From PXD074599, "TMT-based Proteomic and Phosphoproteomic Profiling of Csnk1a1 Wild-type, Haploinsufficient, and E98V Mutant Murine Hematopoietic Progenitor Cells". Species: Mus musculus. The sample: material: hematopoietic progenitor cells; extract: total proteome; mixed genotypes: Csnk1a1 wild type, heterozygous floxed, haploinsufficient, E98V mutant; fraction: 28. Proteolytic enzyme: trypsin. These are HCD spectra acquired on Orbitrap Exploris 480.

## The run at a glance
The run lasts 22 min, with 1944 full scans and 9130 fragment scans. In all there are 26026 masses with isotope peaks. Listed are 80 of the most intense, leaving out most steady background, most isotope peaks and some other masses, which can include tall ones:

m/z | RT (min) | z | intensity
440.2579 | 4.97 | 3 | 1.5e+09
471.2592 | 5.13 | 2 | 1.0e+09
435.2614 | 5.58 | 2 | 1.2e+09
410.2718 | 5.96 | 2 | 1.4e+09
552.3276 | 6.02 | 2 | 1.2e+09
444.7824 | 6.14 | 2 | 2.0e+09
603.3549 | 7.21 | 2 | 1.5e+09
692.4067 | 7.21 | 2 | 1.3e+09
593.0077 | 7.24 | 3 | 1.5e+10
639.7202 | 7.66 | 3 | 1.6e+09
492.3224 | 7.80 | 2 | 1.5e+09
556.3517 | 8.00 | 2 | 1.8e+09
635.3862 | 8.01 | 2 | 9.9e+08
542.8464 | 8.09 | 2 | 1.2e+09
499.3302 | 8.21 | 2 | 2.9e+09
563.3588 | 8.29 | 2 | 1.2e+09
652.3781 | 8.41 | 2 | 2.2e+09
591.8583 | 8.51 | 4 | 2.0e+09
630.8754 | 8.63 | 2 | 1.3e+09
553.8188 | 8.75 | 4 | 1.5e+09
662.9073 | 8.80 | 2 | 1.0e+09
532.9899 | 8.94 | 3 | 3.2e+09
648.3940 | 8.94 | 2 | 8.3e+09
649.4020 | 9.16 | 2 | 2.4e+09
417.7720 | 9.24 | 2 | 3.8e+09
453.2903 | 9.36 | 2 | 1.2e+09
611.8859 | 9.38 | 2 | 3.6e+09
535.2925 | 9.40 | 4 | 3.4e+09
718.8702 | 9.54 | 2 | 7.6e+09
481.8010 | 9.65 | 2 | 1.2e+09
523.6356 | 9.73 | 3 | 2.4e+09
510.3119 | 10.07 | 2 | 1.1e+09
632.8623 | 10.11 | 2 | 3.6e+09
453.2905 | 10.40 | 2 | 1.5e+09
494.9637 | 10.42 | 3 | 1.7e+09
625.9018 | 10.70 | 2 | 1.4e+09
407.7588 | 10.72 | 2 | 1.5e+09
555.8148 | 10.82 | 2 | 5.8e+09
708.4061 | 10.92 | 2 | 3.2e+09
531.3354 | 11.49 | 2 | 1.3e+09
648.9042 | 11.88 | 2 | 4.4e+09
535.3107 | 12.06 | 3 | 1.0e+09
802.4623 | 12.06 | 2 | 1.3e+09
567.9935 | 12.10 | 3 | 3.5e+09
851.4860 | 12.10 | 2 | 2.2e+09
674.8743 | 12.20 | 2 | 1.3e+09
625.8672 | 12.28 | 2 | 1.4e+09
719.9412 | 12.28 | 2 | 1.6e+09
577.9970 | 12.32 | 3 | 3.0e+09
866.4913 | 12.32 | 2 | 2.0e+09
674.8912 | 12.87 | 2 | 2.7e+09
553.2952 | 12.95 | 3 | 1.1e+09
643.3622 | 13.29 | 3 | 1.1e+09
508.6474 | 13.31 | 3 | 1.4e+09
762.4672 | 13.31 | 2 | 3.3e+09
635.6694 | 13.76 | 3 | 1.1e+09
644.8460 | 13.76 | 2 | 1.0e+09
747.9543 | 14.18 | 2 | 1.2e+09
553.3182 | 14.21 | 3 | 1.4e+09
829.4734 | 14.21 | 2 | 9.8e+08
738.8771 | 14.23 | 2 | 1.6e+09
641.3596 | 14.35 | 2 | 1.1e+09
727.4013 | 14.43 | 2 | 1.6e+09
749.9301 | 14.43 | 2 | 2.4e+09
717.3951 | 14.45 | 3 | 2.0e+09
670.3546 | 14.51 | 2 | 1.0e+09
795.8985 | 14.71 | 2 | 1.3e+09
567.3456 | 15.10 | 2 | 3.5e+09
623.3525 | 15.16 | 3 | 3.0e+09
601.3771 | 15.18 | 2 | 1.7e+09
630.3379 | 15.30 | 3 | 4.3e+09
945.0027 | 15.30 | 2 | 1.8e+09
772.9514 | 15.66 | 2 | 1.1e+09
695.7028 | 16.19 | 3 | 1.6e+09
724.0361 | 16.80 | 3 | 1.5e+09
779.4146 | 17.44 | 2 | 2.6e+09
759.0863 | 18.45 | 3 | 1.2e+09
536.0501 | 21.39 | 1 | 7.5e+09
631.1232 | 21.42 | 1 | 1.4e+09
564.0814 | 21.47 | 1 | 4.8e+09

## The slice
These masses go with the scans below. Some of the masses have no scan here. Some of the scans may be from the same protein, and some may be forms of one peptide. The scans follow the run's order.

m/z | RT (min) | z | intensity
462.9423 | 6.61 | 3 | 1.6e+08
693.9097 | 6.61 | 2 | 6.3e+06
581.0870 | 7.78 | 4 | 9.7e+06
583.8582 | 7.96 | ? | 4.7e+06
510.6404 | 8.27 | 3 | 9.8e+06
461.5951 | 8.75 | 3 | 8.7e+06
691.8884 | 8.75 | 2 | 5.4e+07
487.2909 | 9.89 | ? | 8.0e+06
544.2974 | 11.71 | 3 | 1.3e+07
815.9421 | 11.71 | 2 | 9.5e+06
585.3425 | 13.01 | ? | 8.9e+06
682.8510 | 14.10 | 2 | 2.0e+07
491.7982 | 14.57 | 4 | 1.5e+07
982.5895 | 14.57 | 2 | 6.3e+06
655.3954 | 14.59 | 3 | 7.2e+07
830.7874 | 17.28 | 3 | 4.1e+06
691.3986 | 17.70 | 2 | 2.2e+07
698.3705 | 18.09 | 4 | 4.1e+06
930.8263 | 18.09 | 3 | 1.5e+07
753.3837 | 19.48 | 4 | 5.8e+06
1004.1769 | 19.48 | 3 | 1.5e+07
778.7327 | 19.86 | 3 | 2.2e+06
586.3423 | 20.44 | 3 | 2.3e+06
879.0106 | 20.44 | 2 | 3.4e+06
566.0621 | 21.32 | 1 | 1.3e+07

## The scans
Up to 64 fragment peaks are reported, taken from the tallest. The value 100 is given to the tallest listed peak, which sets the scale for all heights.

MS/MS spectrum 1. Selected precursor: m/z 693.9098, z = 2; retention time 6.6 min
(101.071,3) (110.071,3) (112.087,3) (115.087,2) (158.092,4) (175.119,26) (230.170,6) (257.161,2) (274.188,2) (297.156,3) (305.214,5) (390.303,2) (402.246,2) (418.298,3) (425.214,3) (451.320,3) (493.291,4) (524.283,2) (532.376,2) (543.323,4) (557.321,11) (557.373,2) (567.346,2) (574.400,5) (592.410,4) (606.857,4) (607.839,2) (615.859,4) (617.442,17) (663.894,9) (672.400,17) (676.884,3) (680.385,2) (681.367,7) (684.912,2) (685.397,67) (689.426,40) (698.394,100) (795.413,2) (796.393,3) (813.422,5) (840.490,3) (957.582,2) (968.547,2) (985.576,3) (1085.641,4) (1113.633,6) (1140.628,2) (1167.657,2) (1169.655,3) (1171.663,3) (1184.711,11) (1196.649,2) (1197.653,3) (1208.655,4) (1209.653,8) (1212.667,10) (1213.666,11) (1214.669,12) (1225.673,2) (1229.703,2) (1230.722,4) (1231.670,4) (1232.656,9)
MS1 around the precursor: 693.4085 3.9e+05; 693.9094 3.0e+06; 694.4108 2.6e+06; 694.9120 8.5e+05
Fragment annotation:
101.071 → Q immonium
112.087 → R-NH3 immonium
158.092 → y1-NH3
175.119 → y1
257.161 → y2-NH3
274.188 → y2
297.156 → internal-PAQ
305.214 → tag ion
390.303 → a1
402.246 → y3
418.298 → b1
425.214 → internal-PAQQ
493.291 → b6(2+)
524.283 → internal-PAQQV
557.321 → b7(2+)
557.373 → b2-NH3
574.400 → b2
606.857 → b8(2+)
672.400 → b3-NH3
681.367 → y6-NH3
684.912 → parent-H2O(2+)
685.397 → parent-NH3(2+)
689.426 → b3
698.394 → y6
795.413 → y7-H2O
796.393 → y7-NH3
813.422 → y7
840.490 → b5-NH3
957.582 → a6
968.547 → b6-NH3
985.576 → b6
1085.641 → a7
1113.633 → b7
ID: [TMTpro]-LRDPAQQVR 0.99

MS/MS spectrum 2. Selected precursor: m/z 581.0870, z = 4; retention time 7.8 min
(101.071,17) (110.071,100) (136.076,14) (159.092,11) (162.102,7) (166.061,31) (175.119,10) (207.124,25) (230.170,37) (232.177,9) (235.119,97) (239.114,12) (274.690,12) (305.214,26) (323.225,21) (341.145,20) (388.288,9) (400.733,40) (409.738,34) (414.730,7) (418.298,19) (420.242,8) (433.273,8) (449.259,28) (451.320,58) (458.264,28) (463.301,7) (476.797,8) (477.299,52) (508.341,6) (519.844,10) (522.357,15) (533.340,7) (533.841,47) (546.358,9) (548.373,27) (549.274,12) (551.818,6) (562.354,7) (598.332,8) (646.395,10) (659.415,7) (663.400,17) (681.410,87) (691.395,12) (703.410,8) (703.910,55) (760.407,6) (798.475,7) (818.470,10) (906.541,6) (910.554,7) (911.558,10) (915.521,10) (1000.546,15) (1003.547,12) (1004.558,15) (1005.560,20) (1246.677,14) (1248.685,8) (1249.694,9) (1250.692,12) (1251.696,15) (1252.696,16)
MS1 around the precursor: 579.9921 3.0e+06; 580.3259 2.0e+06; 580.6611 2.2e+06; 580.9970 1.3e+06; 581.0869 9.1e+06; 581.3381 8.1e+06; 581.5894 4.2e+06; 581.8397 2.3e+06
Fragment annotation:
101.071 → Q immonium
110.071 → H immonium
207.124 → internal-PH-CO
235.119 → internal-PH
239.114 → internal-HT
305.214 → tag ion
341.145 → internal-PQD
400.733 → y4-H2O(2+)
409.738 → y4(2+)
449.259 → y5-H2O(2+)
451.320 → y1
458.264 → y5(2+)
477.299 → b3(2+)
533.841 → b4(2+)
562.354 → y2-H2O
646.395 → b6(2+)
663.400 → y3-H2O
681.410 → y3
703.910 → b7(2+)
818.470 → y4
915.521 → y5
ID: [TMTpro]-K[TMTpro]SELPQDPHTEK[TMTpro] 0.99

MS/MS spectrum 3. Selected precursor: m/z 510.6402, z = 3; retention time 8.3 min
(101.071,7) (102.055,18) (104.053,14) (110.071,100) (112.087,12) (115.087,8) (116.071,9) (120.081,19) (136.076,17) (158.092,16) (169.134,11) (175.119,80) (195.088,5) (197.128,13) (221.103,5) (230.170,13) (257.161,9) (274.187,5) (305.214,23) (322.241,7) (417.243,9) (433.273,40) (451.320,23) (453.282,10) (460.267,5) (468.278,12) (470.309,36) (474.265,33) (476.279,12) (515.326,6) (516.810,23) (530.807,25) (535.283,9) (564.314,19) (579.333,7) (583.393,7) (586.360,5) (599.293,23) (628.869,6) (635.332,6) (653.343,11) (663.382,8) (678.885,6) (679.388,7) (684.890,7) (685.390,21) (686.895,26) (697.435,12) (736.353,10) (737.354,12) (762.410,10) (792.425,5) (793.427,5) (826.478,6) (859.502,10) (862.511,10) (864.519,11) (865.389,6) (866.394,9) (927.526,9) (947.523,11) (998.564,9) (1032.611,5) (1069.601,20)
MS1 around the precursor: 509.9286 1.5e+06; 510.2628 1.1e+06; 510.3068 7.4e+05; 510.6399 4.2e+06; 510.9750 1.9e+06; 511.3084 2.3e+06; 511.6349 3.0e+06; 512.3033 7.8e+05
Fragment annotation:
102.055 → E immonium
112.087 → R-NH3 immonium
158.092 → y1-NH3
175.119 → y1
257.161 → y2-NH3
274.187 → y2
305.214 → tag ion
417.243 → b5(2+)
453.282 → y4-NH3
470.309 → y4
474.265 → b6(2+)
515.326 → b2-NH3
530.807 → b7(2+)
579.333 → b8(2+)
583.393 → y5
586.360 → b3-NH3
628.869 → b9(2+)
697.435 → y6
826.478 → y7
927.526 → y8
947.523 → b6
998.564 → y9
1069.601 → y10
ID: [TMTpro]-RAATENIPVVR 0.99

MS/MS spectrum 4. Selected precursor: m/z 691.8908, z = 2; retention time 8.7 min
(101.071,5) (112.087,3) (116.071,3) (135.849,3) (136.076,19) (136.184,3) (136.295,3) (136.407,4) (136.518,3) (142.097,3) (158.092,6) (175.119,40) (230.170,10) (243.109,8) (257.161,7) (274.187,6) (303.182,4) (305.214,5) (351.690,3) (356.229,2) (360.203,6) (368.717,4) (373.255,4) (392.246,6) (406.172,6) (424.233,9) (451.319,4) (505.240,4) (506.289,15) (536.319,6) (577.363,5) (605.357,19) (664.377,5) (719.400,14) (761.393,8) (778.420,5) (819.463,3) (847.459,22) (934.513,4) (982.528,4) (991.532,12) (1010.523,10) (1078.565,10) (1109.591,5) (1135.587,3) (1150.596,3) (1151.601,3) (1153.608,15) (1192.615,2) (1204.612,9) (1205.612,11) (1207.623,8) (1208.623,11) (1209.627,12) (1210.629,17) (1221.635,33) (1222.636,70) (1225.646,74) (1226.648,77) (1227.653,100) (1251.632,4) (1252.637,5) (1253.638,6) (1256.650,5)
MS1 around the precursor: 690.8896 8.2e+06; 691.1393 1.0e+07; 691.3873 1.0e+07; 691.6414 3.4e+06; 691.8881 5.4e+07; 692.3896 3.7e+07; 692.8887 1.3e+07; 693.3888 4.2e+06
Fragment annotation:
101.071 → Q immonium
112.087 → R-NH3 immonium
136.076 → Y immonium
158.092 → y1-NH3
175.119 → y1
257.161 → y2-NH3
274.187 → y2
305.214 → tag ion
356.229 → y3-NH3
373.255 → y3
392.246 → b1
406.172 → internal-NQY
505.240 → internal-VNQY
506.289 → b3
536.319 → y4
577.363 → a4
605.357 → b4
664.377 → y5
719.400 → b5
761.393 → y6-NH3
778.420 → y6
819.463 → a6
847.459 → b6
934.513 → y8
982.528 → a7
991.532 → y9
1010.523 → b7
1109.591 → b8
ID: [TMTpro]-SGGVNQYVVR 0.99

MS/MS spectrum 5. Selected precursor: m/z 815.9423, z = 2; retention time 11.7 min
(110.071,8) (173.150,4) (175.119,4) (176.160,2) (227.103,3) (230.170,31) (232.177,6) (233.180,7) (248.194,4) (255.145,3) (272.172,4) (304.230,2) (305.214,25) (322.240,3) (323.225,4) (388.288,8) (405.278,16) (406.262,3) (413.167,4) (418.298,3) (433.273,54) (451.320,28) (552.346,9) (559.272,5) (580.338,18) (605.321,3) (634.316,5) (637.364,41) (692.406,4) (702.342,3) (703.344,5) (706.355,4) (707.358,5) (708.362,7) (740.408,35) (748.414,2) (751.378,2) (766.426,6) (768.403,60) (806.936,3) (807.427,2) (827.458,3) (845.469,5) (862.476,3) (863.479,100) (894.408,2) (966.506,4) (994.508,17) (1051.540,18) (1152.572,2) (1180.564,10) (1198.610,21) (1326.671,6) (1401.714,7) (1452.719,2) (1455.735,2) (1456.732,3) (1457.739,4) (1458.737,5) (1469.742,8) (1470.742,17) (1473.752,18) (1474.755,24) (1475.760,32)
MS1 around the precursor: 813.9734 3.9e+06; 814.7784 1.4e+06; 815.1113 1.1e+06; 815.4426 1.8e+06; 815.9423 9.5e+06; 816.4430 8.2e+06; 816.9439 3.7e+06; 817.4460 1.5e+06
Fragment annotation:
227.103 → internal-PE
305.214 → tag ion
405.278 → a1
413.167 → internal-PEGE
433.273 → b1
451.320 → y1
552.346 → a2
580.338 → b2
637.364 → b3
740.408 → a4
748.414 → y4-H2O
751.378 → b4-NH3
766.426 → y4
768.403 → b4
806.936 → parent-H2O(2+)
807.427 → parent-NH3(2+)
845.469 → y5-H2O
863.479 → y5
1152.572 → a8
1180.564 → b8
1198.610 → y8
ID: [TMTpro]-QFGMPEGEK[TMTpro] 0.99

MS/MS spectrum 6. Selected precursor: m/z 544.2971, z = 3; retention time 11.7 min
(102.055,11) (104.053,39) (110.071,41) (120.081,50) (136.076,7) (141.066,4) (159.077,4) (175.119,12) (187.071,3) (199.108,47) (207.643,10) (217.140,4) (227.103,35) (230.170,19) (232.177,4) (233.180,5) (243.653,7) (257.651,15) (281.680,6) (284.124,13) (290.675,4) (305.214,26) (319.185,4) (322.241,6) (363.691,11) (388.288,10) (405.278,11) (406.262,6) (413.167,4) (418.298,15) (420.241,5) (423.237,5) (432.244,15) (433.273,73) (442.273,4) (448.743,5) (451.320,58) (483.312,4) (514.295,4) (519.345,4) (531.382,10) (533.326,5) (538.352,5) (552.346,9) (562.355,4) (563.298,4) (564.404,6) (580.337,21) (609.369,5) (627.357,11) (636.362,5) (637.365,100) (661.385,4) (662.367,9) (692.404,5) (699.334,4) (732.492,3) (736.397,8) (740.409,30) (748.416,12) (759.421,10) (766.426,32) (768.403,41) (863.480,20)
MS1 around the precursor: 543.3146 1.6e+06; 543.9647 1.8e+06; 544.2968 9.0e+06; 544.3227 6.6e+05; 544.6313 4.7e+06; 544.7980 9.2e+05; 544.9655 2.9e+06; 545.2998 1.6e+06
The same neutral mass as scan 5, at another charge and at about the same time. Shared peaks include that scan's b1, b2, b3, b4, y1, y4 and y5.
Fragment annotation:
102.055 → E immonium
104.053 → M immonium
120.081 → F immonium
159.077 → internal-EG-CO
187.071 → internal-EG
199.108 → internal-PE-CO
227.103 → internal-PE
281.680 → y2-H2O(2+)
284.124 → internal-PEG
305.214 → tag ion
405.278 → a1
413.167 → internal-PEGE
423.237 → y5-H2O(2+)
432.244 → y5(2+)
433.273 → b1
451.320 → y1
552.346 → a2
562.355 → y2-H2O
580.337 → b2
609.369 → a3
637.365 → b3
740.409 → a4
748.416 → y4-H2O
766.426 → y4
768.403 → b4
863.480 → y5
ID: [TMTpro]-QFGMPEGEK[TMTpro] 0.99

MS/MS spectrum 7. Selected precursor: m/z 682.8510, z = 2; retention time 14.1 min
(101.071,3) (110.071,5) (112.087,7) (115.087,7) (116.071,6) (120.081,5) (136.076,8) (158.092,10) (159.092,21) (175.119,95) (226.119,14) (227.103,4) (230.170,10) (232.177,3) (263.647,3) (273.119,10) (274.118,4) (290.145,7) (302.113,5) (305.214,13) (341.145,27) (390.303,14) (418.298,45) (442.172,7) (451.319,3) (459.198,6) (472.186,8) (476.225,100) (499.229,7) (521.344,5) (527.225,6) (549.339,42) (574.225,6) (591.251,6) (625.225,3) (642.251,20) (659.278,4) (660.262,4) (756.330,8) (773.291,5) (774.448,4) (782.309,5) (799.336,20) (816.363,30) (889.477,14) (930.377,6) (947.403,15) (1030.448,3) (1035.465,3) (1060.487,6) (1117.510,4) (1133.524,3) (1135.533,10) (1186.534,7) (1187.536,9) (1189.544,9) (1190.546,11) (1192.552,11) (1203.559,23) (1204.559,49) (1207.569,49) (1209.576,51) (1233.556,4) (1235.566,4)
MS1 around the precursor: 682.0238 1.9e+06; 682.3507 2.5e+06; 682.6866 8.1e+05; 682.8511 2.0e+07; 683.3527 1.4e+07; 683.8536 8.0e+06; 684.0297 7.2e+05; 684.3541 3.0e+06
Fragment annotation:
101.071 → Q immonium
112.087 → R-NH3 immonium
158.092 → y1-NH3
159.092 → W immonium
175.119 → y1
226.119 → internal-PQ
273.119 → y2-NH3
274.118 → internal-DW-CO
290.145 → y2
302.113 → internal-DW
305.214 → tag ion
341.145 → internal-PQD
390.303 → a1
418.298 → b1
459.198 → y3-NH3
472.186 → internal-MPQD
476.225 → y3
521.344 → a2
527.225 → internal-PQDW
549.339 → b2
574.225 → y4-NH3
591.251 → y4
642.251 → internal-PQDWD
774.448 → b4
799.336 → y6-NH3
816.363 → y6
889.477 → b5
930.377 → y7-NH3
947.403 → y7
ID: [TMTpro]-LMPQDWDR 0.99

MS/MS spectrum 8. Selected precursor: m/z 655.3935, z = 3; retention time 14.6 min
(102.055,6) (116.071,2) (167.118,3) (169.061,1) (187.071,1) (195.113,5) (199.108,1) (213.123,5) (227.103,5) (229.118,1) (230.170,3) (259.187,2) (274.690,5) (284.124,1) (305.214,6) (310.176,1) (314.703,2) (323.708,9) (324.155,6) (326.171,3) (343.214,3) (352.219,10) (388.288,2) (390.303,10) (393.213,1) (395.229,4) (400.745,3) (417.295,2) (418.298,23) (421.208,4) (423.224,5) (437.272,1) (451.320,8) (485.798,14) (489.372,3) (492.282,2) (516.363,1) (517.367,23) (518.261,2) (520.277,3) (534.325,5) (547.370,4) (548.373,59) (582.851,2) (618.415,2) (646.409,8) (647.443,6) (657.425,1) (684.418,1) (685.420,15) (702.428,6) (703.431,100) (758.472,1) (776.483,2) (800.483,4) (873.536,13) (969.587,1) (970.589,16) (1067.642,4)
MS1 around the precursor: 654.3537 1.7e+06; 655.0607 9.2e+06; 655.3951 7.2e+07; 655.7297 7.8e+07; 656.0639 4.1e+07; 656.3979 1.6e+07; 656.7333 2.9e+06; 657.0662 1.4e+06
Fragment annotation:
102.055 → E immonium
167.118 → internal-PP-CO
169.061 → internal-EG-H2O
187.071 → internal-EG
195.113 → internal-PP
199.108 → internal-PE-CO
227.103 → internal-PE
229.118 → internal-VE
274.690 → y2(2+)
284.124 → internal-EGP
305.214 → tag ion
324.155 → internal-PPE
326.171 → internal-PEV
390.303 → a1
418.298 → b1
421.208 → internal-PPPE
423.224 → internal-PPEV
437.272 → y5(2+)
451.320 → y1
485.798 → y6(2+)
489.372 → a2
517.367 → b2
518.261 → internal-PPPPE
520.277 → internal-PPPEV
534.325 → y7(2+)
548.373 → y2
582.851 → y8(2+)
618.415 → a3
646.409 → b3
647.443 → y3
685.420 → b4-H2O
703.431 → b4
758.472 → y4-H2O
776.483 → y4
800.483 → b5
873.536 → y5
970.589 → y6
1067.642 → y7
ID: [TMTpro]-LVEGPPPPPEVPK[TMTpro] 0.99

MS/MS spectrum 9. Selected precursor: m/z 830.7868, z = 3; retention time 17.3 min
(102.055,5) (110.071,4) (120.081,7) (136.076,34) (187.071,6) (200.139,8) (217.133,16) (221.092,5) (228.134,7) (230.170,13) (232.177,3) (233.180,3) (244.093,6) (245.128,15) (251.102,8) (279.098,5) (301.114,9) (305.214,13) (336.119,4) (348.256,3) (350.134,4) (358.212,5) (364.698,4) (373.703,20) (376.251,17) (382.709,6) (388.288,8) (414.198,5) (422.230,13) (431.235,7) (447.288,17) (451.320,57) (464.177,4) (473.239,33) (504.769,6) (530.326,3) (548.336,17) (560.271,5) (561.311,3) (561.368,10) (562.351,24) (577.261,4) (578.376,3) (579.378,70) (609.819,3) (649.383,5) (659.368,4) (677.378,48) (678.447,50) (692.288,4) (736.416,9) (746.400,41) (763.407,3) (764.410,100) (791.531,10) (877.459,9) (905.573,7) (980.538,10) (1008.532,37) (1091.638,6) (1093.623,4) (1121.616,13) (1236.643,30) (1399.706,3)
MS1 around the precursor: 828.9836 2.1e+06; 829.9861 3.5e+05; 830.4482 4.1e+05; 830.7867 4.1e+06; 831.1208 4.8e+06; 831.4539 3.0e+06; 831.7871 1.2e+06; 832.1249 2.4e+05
Fragment annotation:
102.055 → E immonium
120.081 → F immonium
136.076 → Y immonium
187.071 → internal-GE
200.139 → internal-NL-CO
217.133 → internal-PF-CO
221.092 → internal-YG
228.134 → internal-NL
244.093 → internal-EN
245.128 → internal-PF
251.102 → internal-DY-CO
279.098 → internal-DY
301.114 → internal-GEN
305.214 → tag ion
336.119 → internal-DYG
348.256 → a1
350.134 → internal-YGE
358.212 → internal-PFL
376.251 → b1
414.198 → internal-GENL
447.288 → b2
451.320 → y1
464.177 → internal-YGEN
473.239 → internal-PFLD
530.326 → b3-H2O
548.336 → b3
561.368 → y2-H2O
562.351 → y2-NH3
579.378 → y2
649.383 → a4
659.368 → b4-H2O
677.378 → b4
678.447 → y3
736.416 → a5
746.400 → b5-H2O
764.410 → b5
791.531 → y4
905.573 → y5
980.538 → a7
1008.532 → b7
1091.638 → y7
1093.623 → a8
1121.616 → b8
1236.643 → b9
1399.706 → b10
ID: [TMTpro]-AATESPFLDYGENLVQK[TMTpro] 0.99

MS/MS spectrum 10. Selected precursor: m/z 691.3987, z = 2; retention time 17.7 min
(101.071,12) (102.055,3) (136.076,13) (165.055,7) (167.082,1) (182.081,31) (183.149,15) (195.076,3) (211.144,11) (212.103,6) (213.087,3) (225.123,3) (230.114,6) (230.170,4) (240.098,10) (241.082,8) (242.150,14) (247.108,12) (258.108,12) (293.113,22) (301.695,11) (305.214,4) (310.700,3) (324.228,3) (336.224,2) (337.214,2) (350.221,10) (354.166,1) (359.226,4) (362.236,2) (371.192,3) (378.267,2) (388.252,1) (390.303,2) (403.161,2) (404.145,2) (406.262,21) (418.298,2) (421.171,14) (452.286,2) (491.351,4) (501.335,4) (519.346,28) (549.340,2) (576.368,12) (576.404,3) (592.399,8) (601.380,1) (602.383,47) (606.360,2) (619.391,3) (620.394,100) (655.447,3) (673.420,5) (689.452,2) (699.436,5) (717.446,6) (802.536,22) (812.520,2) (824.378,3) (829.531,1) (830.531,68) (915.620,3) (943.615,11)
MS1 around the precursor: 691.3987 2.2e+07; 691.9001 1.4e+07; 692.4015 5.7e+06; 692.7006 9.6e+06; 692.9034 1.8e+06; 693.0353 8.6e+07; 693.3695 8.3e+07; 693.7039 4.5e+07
Fragment annotation:
101.071 → Q immonium
102.055 → E immonium
136.076 → Y immonium
182.081 → y1
183.149 → internal-PI-CO
211.144 → internal-PI
230.114 → internal-QE-CO
240.098 → internal-QE-H2O
242.150 → internal-IQ
258.108 → internal-QE
293.113 → y2-H2O
305.214 → tag ion
324.228 → internal-PII
371.192 → internal-IQE
378.267 → a1
406.262 → b1
421.171 → y3-H2O
452.286 → internal-PIIQ
491.351 → a2
501.335 → b2-H2O
519.346 → b2
592.399 → a3
602.383 → b3-H2O
620.394 → b3
689.452 → a4
699.436 → b4-H2O
717.446 → b4
802.536 → a5
812.520 → b5-H2O
830.531 → b5
915.620 → a6
943.615 → b6
ID: [TMTpro]-TLTPIIQEY 0.99

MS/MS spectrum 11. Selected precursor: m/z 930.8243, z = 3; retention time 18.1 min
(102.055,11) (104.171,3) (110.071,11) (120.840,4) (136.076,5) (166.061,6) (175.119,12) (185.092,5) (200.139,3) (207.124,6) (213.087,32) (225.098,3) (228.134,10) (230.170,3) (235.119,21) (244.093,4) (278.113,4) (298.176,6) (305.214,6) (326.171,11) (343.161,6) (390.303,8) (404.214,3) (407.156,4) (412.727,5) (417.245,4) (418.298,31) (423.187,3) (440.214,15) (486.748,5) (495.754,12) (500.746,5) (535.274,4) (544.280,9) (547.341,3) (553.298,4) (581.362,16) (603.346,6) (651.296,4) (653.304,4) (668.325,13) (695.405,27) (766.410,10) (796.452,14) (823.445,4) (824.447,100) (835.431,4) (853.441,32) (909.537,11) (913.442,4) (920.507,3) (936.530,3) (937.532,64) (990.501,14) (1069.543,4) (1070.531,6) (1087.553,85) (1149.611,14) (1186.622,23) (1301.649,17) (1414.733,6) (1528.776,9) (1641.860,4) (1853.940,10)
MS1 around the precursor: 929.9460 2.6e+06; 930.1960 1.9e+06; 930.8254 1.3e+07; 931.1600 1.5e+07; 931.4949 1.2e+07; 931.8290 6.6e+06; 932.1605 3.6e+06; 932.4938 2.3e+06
Fragment annotation:
102.055 → E immonium
110.071 → H immonium
136.076 → Y immonium
175.119 → y1
185.092 → internal-PD-CO
200.139 → internal-IN-CO
207.124 → internal-PH-CO
213.087 → internal-PD
225.098 → internal-HS
228.134 → internal-IN
235.119 → internal-PH
244.093 → internal-NE
278.113 → internal-YN
305.214 → tag ion
326.171 → internal-IPD
343.161 → internal-DIN
390.303 → a1
407.156 → internal-YNE
417.245 → y3
418.298 → b1
440.214 → internal-PDIN
486.748 → y8-H2O(2+)
495.754 → y8(2+)
535.274 → y9-H2O(2+)
544.280 → y9(2+)
553.298 → internal-PDINL
581.362 → b2
603.346 → y5
668.325 → internal-PDINLD
695.405 → b3
766.410 → y6
796.452 → a4
824.447 → b4
835.431 → y7-H2O
853.441 → y7
909.537 → a5
920.507 → b5-NH3
937.532 → b5
990.501 → y8
1069.543 → y9-H2O
1070.531 → y9-NH3
1087.553 → y9
1149.611 → b7
1186.622 → y10
1301.649 → y11
1414.733 → y12
1528.776 → y13
1641.860 → y14
1853.940 → y16
ID: [TMTpro]-IYNEIPDINLDVPHSYSVLER 0.99

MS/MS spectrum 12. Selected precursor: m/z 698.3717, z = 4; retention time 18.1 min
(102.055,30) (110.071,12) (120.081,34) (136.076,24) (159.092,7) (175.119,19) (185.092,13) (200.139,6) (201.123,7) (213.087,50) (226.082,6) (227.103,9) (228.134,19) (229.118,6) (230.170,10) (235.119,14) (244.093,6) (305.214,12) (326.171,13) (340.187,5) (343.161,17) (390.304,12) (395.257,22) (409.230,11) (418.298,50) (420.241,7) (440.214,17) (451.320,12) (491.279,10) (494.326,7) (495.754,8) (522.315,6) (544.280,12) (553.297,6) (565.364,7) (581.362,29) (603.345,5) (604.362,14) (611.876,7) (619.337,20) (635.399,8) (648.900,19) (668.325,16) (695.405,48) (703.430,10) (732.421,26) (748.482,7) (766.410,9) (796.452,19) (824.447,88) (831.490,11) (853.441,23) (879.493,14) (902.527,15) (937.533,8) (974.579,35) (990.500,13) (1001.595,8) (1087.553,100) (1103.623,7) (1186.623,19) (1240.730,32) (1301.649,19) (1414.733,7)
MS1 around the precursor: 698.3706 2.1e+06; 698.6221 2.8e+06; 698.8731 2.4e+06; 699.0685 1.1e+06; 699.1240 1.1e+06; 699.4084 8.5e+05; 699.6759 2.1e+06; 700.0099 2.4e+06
The same neutral mass as scan 11, in a different charge state and at about the same time. Shared peaks include scan 11's y7, y8, y8(2+), y9, y9(2+), y10, y11 and y12.
Fragment annotation:
102.055 → E immonium
110.071 → H immonium
136.076 → Y immonium
175.119 → y1
185.092 → internal-PD-CO
200.139 → internal-IN-CO
201.123 → internal-DI-CO
213.087 → internal-PD
226.082 → internal-NE-H2O
228.134 → internal-IN
229.118 → internal-DI
235.119 → internal-PH
244.093 → internal-NE
305.214 → tag ion
326.171 → internal-IPD
340.187 → internal-EIP
343.161 → internal-DIN
390.304 → a1
418.298 → b1
440.214 → internal-PDIN
495.754 → y8(2+)
544.280 → y9(2+)
553.297 → internal-PDINL
581.362 → b2
603.345 → y5
668.325 → internal-PDINLD
695.405 → b3
766.410 → y6
796.452 → a4
824.447 → b4
853.441 → y7
937.533 → b5
990.500 → y8
1087.553 → y9
1186.623 → y10
1301.649 → y11
1414.733 → y12
ID: [TMTpro]-IYNEIPDINLDVPHSYSVLER 0.99

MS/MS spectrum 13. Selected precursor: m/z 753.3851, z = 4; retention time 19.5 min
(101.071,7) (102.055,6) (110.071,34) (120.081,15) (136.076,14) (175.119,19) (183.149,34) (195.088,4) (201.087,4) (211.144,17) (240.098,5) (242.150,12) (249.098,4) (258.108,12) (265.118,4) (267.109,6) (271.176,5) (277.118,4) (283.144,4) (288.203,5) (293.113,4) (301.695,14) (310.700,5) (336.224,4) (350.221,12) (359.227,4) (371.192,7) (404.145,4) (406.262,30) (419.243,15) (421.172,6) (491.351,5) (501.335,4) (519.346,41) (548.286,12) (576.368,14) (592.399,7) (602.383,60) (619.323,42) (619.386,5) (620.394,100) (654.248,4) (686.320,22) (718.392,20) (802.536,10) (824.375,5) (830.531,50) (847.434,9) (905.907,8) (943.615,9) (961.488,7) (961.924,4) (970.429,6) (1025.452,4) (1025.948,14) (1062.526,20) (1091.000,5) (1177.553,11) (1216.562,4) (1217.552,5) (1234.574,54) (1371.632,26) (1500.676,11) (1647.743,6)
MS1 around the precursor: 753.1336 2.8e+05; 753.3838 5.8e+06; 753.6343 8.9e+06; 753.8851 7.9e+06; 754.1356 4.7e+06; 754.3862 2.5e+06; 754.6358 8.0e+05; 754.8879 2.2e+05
Relative to scan 10, the neutral mass is about 1628.73 Da heavier. Shared peaks include scan 10's b1, b2, b3, b5 and b6.
Fragment annotation:
101.071 → Q immonium
102.055 → E immonium
110.071 → H immonium
120.081 → F immonium
136.076 → Y immonium
175.119 → y1
183.149 → internal-PI-CO
195.088 → internal-HG
201.087 → internal-AE
211.144 → internal-PI
240.098 → internal-QE-H2O
242.150 → internal-IQ
249.098 → internal-EH-H2O
258.108 → internal-QE
265.118 → internal-EY-CO
267.109 → internal-EH
271.176 → y2-NH3
277.118 → internal-FE
288.203 → y2
293.113 → internal-EY
371.192 → internal-IQE
406.262 → b1
419.243 → y3
421.172 → internal-QEY
491.351 → a2
501.335 → b2-H2O
519.346 → b2
548.286 → y4
592.399 → a3
602.383 → b3-H2O
619.323 → y5
620.394 → b3
686.320 → y12(2+)
718.392 → y6
802.536 → a5
824.375 → y14(2+)
830.531 → b5
847.434 → y7
905.907 → y15(2+)
943.615 → b6
961.924 → y16-NH3(2+)
970.429 → y16(2+)
1025.452 → y17-H2O(2+)
1025.948 → y17-NH3(2+)
1062.526 → y9
1091.000 → y18(2+)
1177.553 → y10
1216.562 → y11-H2O
1217.552 → y11-NH3
1234.574 → y11
1371.632 → y12
1500.676 → y13
1647.743 → y14
ID: [TMTpro]-TLTPIIQEYFEHGDTNEVAEMLR 0.99

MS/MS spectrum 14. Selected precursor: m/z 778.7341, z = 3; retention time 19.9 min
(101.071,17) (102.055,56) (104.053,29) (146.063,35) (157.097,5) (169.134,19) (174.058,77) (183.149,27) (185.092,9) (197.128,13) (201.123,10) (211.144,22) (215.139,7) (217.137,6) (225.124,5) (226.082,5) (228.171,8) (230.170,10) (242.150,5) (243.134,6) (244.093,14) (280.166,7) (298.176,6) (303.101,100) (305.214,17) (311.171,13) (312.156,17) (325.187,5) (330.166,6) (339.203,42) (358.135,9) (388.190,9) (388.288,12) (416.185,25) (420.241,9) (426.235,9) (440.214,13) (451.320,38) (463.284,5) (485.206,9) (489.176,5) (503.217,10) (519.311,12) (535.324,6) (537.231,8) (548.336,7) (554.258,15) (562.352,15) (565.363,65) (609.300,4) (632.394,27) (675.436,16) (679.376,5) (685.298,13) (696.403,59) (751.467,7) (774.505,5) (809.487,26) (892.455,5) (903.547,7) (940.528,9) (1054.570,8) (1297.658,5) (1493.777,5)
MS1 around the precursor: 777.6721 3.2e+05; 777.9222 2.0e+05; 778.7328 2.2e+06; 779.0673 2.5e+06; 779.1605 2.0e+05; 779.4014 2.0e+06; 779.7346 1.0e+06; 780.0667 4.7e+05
Fragment annotation:
101.071 → Q immonium
102.055 → E immonium
104.053 → M immonium
146.063 → a1
157.097 → internal-SP-CO
169.134 → internal-PV-CO
174.058 → b1
183.149 → internal-PL-CO
185.092 → internal-SP
197.128 → internal-PV
201.123 → internal-LS
211.144 → internal-PL
215.139 → internal-EL-CO
225.124 → internal-EL-H2O
226.082 → internal-NE-H2O
242.150 → internal-LQ
243.134 → internal-EL
244.093 → internal-NE
280.166 → internal-LSP-H2O
298.176 → internal-LSP
303.101 → b2
305.214 → tag ion
311.171 → internal-PVN
312.156 → internal-ELS-H2O
325.187 → internal-QPV
330.166 → internal-ELS
339.203 → internal-PLQ
358.135 → internal-NEN
388.190 → a3
416.185 → b3
426.235 → internal-SPLQ
440.214 → internal-PVNE
451.320 → y1
485.206 → b4-H2O
489.176 → internal-NENM
503.217 → b4
535.324 → internal-PLQPV
548.336 → y2-NH3
554.258 → internal-PVNEN
565.363 → y2
679.376 → y3-NH3
685.298 → internal-PVNENM
696.403 → y3
809.487 → y4
940.528 → y5
1054.570 → y6
1297.658 → y8
1493.777 → y10
ID: [Acetyl]-MELSPLQPVNENMLMNK[TMTpro] 0.99

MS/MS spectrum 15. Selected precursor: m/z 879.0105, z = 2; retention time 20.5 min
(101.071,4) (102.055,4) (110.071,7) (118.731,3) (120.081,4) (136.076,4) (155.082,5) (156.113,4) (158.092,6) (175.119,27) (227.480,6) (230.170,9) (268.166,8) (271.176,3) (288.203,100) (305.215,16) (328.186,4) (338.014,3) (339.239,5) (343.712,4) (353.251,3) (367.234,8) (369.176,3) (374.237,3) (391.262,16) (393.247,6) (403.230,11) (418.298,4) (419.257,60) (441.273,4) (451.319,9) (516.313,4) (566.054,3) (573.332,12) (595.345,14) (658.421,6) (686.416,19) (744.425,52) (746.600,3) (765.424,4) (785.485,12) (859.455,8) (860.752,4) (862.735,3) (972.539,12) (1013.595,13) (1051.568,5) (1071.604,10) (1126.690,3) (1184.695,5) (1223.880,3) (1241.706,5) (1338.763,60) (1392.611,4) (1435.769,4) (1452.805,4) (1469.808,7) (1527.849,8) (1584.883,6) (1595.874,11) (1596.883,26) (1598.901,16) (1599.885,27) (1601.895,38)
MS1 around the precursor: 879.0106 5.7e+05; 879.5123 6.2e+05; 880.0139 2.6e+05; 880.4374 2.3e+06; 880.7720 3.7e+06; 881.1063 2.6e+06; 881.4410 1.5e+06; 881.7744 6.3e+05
Fragment annotation:
102.055 → E immonium
155.082 → internal-PG
158.092 → y1-NH3
175.119 → y1
268.166 → internal-PGL
271.176 → y2-NH3
288.203 → y2
305.215 → tag ion
328.186 → internal-VLD
367.234 → internal-PGLV
391.262 → a1
403.230 → y3
419.257 → b1
441.273 → internal-LVLD
516.313 → b2
573.332 → b3
595.345 → internal-PGLVLD
658.421 → a4
686.416 → b4
744.425 → y6
785.485 → b5
859.455 → y7
972.539 → y8
1013.595 → b7
1071.604 → y9
1184.695 → y10
1241.706 → y11
1338.763 → y12
1469.808 → b11
ID: [TMTpro]-NPGLVLDIVEDLR 0.99

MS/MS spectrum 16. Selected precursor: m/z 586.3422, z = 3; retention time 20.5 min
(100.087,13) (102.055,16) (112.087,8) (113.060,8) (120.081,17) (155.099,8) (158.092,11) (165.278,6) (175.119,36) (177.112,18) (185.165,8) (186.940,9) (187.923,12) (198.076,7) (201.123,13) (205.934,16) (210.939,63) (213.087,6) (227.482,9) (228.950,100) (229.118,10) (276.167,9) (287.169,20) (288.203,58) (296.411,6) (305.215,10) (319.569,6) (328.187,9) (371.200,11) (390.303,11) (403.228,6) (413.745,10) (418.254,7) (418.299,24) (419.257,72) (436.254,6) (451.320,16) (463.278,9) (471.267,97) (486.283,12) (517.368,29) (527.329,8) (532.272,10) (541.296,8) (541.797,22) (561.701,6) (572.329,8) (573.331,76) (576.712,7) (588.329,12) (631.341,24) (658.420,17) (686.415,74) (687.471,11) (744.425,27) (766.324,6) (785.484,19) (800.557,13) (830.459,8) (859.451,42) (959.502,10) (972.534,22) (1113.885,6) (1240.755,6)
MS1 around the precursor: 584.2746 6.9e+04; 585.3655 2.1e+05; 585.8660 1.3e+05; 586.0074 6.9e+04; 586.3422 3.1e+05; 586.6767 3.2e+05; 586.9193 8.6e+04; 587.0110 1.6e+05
Same neutral mass as scan 15, at another charge and at about the same time. Shared peaks include that scan's b4, b5, y1, y2, y3, y6, y7 and y8.
Fragment annotation:
102.055 → E immonium
112.087 → R-NH3 immonium
158.092 → y1-NH3
175.119 → y1
288.203 → y2
305.215 → tag ion
328.187 → internal-VLD
403.228 → y3
419.257 → b1
532.272 → y4
573.331 → b3
631.341 → y5
658.420 → a4
686.415 → b4
744.425 → y6
785.484 → b5
859.451 → y7
972.534 → y8
ID: [TMTpro]-NPGLVLDIVEDLR 0.99

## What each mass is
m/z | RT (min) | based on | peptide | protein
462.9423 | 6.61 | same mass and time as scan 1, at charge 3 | [TMTpro]-LRDPAQQVR | Ncapd2
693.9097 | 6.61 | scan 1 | [TMTpro]-LRDPAQQVR | Ncapd2
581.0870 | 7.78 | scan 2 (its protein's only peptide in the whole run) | [TMTpro]-K[TMTpro]SELPQDPHTEK[TMTpro] | Ppp2r5c (rests on one peptide)
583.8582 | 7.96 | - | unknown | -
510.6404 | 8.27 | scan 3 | [TMTpro]-RAATENIPVVR | Cdc73
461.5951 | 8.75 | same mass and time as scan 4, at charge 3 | [TMTpro]-SGGVNQYVVR | Ncapd2
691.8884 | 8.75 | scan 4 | [TMTpro]-SGGVNQYVVR | Ncapd2
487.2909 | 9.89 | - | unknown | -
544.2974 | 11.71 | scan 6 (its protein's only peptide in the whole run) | [TMTpro]-QFGMPEGEK[TMTpro] | Tbc1d9b (rests on one peptide)
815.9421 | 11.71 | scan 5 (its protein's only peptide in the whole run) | [TMTpro]-QFGMPEGEK[TMTpro] | Tbc1d9b (rests on one peptide)
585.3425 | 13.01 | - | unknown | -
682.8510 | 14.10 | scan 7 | [TMTpro]-LMPQDWDR | Cdc73
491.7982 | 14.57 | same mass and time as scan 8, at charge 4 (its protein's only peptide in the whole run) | [TMTpro]-LVEGPPPPPEVPK[TMTpro] | Mrpl22 (rests on one peptide)
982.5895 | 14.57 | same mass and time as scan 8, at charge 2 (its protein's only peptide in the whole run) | [TMTpro]-LVEGPPPPPEVPK[TMTpro] | Mrpl22 (rests on one peptide)
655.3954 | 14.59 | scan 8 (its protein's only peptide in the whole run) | [TMTpro]-LVEGPPPPPEVPK[TMTpro] | Mrpl22 (rests on one peptide)
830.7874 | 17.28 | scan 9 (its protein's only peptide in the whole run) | [TMTpro]-AATESPFLDYGENLVQK[TMTpro] | Espl1 (rests on one peptide)
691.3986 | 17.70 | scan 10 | [TMTpro]-TLTPIIQEY | Pdcd4
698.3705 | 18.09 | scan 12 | [TMTpro]-IYNEIPDINLDVPHSYSVLER | Pdcd4
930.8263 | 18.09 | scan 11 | [TMTpro]-IYNEIPDINLDVPHSYSVLER | Pdcd4
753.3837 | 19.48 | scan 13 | [TMTpro]-TLTPIIQEYFEHGDTNEVAEMLR | Pdcd4
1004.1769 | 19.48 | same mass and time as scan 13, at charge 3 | [TMTpro]-TLTPIIQEYFEHGDTNEVAEMLR | Pdcd4
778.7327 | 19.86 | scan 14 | [Acetyl]-MELSPLQPVNENMLMNK[TMTpro] | Top2a
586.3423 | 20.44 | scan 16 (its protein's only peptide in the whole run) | [TMTpro]-NPGLVLDIVEDLR | Dhps (rests on one peptide)
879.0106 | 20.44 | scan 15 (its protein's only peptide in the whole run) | [TMTpro]-NPGLVLDIVEDLR | Dhps (rests on one peptide)
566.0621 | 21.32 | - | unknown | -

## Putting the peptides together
- Scans 1 and 4: 2 peptides of Condensin complex subunit 1 (Ncapd2, Q8K2Z4). These scans cover residues 20-29 and 1091-1099 of its 1392 residues.
- Scans 3 and 7: 2 peptides of Parafibromin (Cdc73, Q8JZM7). These scans cover residues 77-87 and 434-441 of its 531 residues.
- Scans 10, 11, 12 and 13: 3 peptides of Programmed cell death protein 4 (Pdcd4, Q61823). These scans cover residues 167-189 and 408-428 of its 469 residues.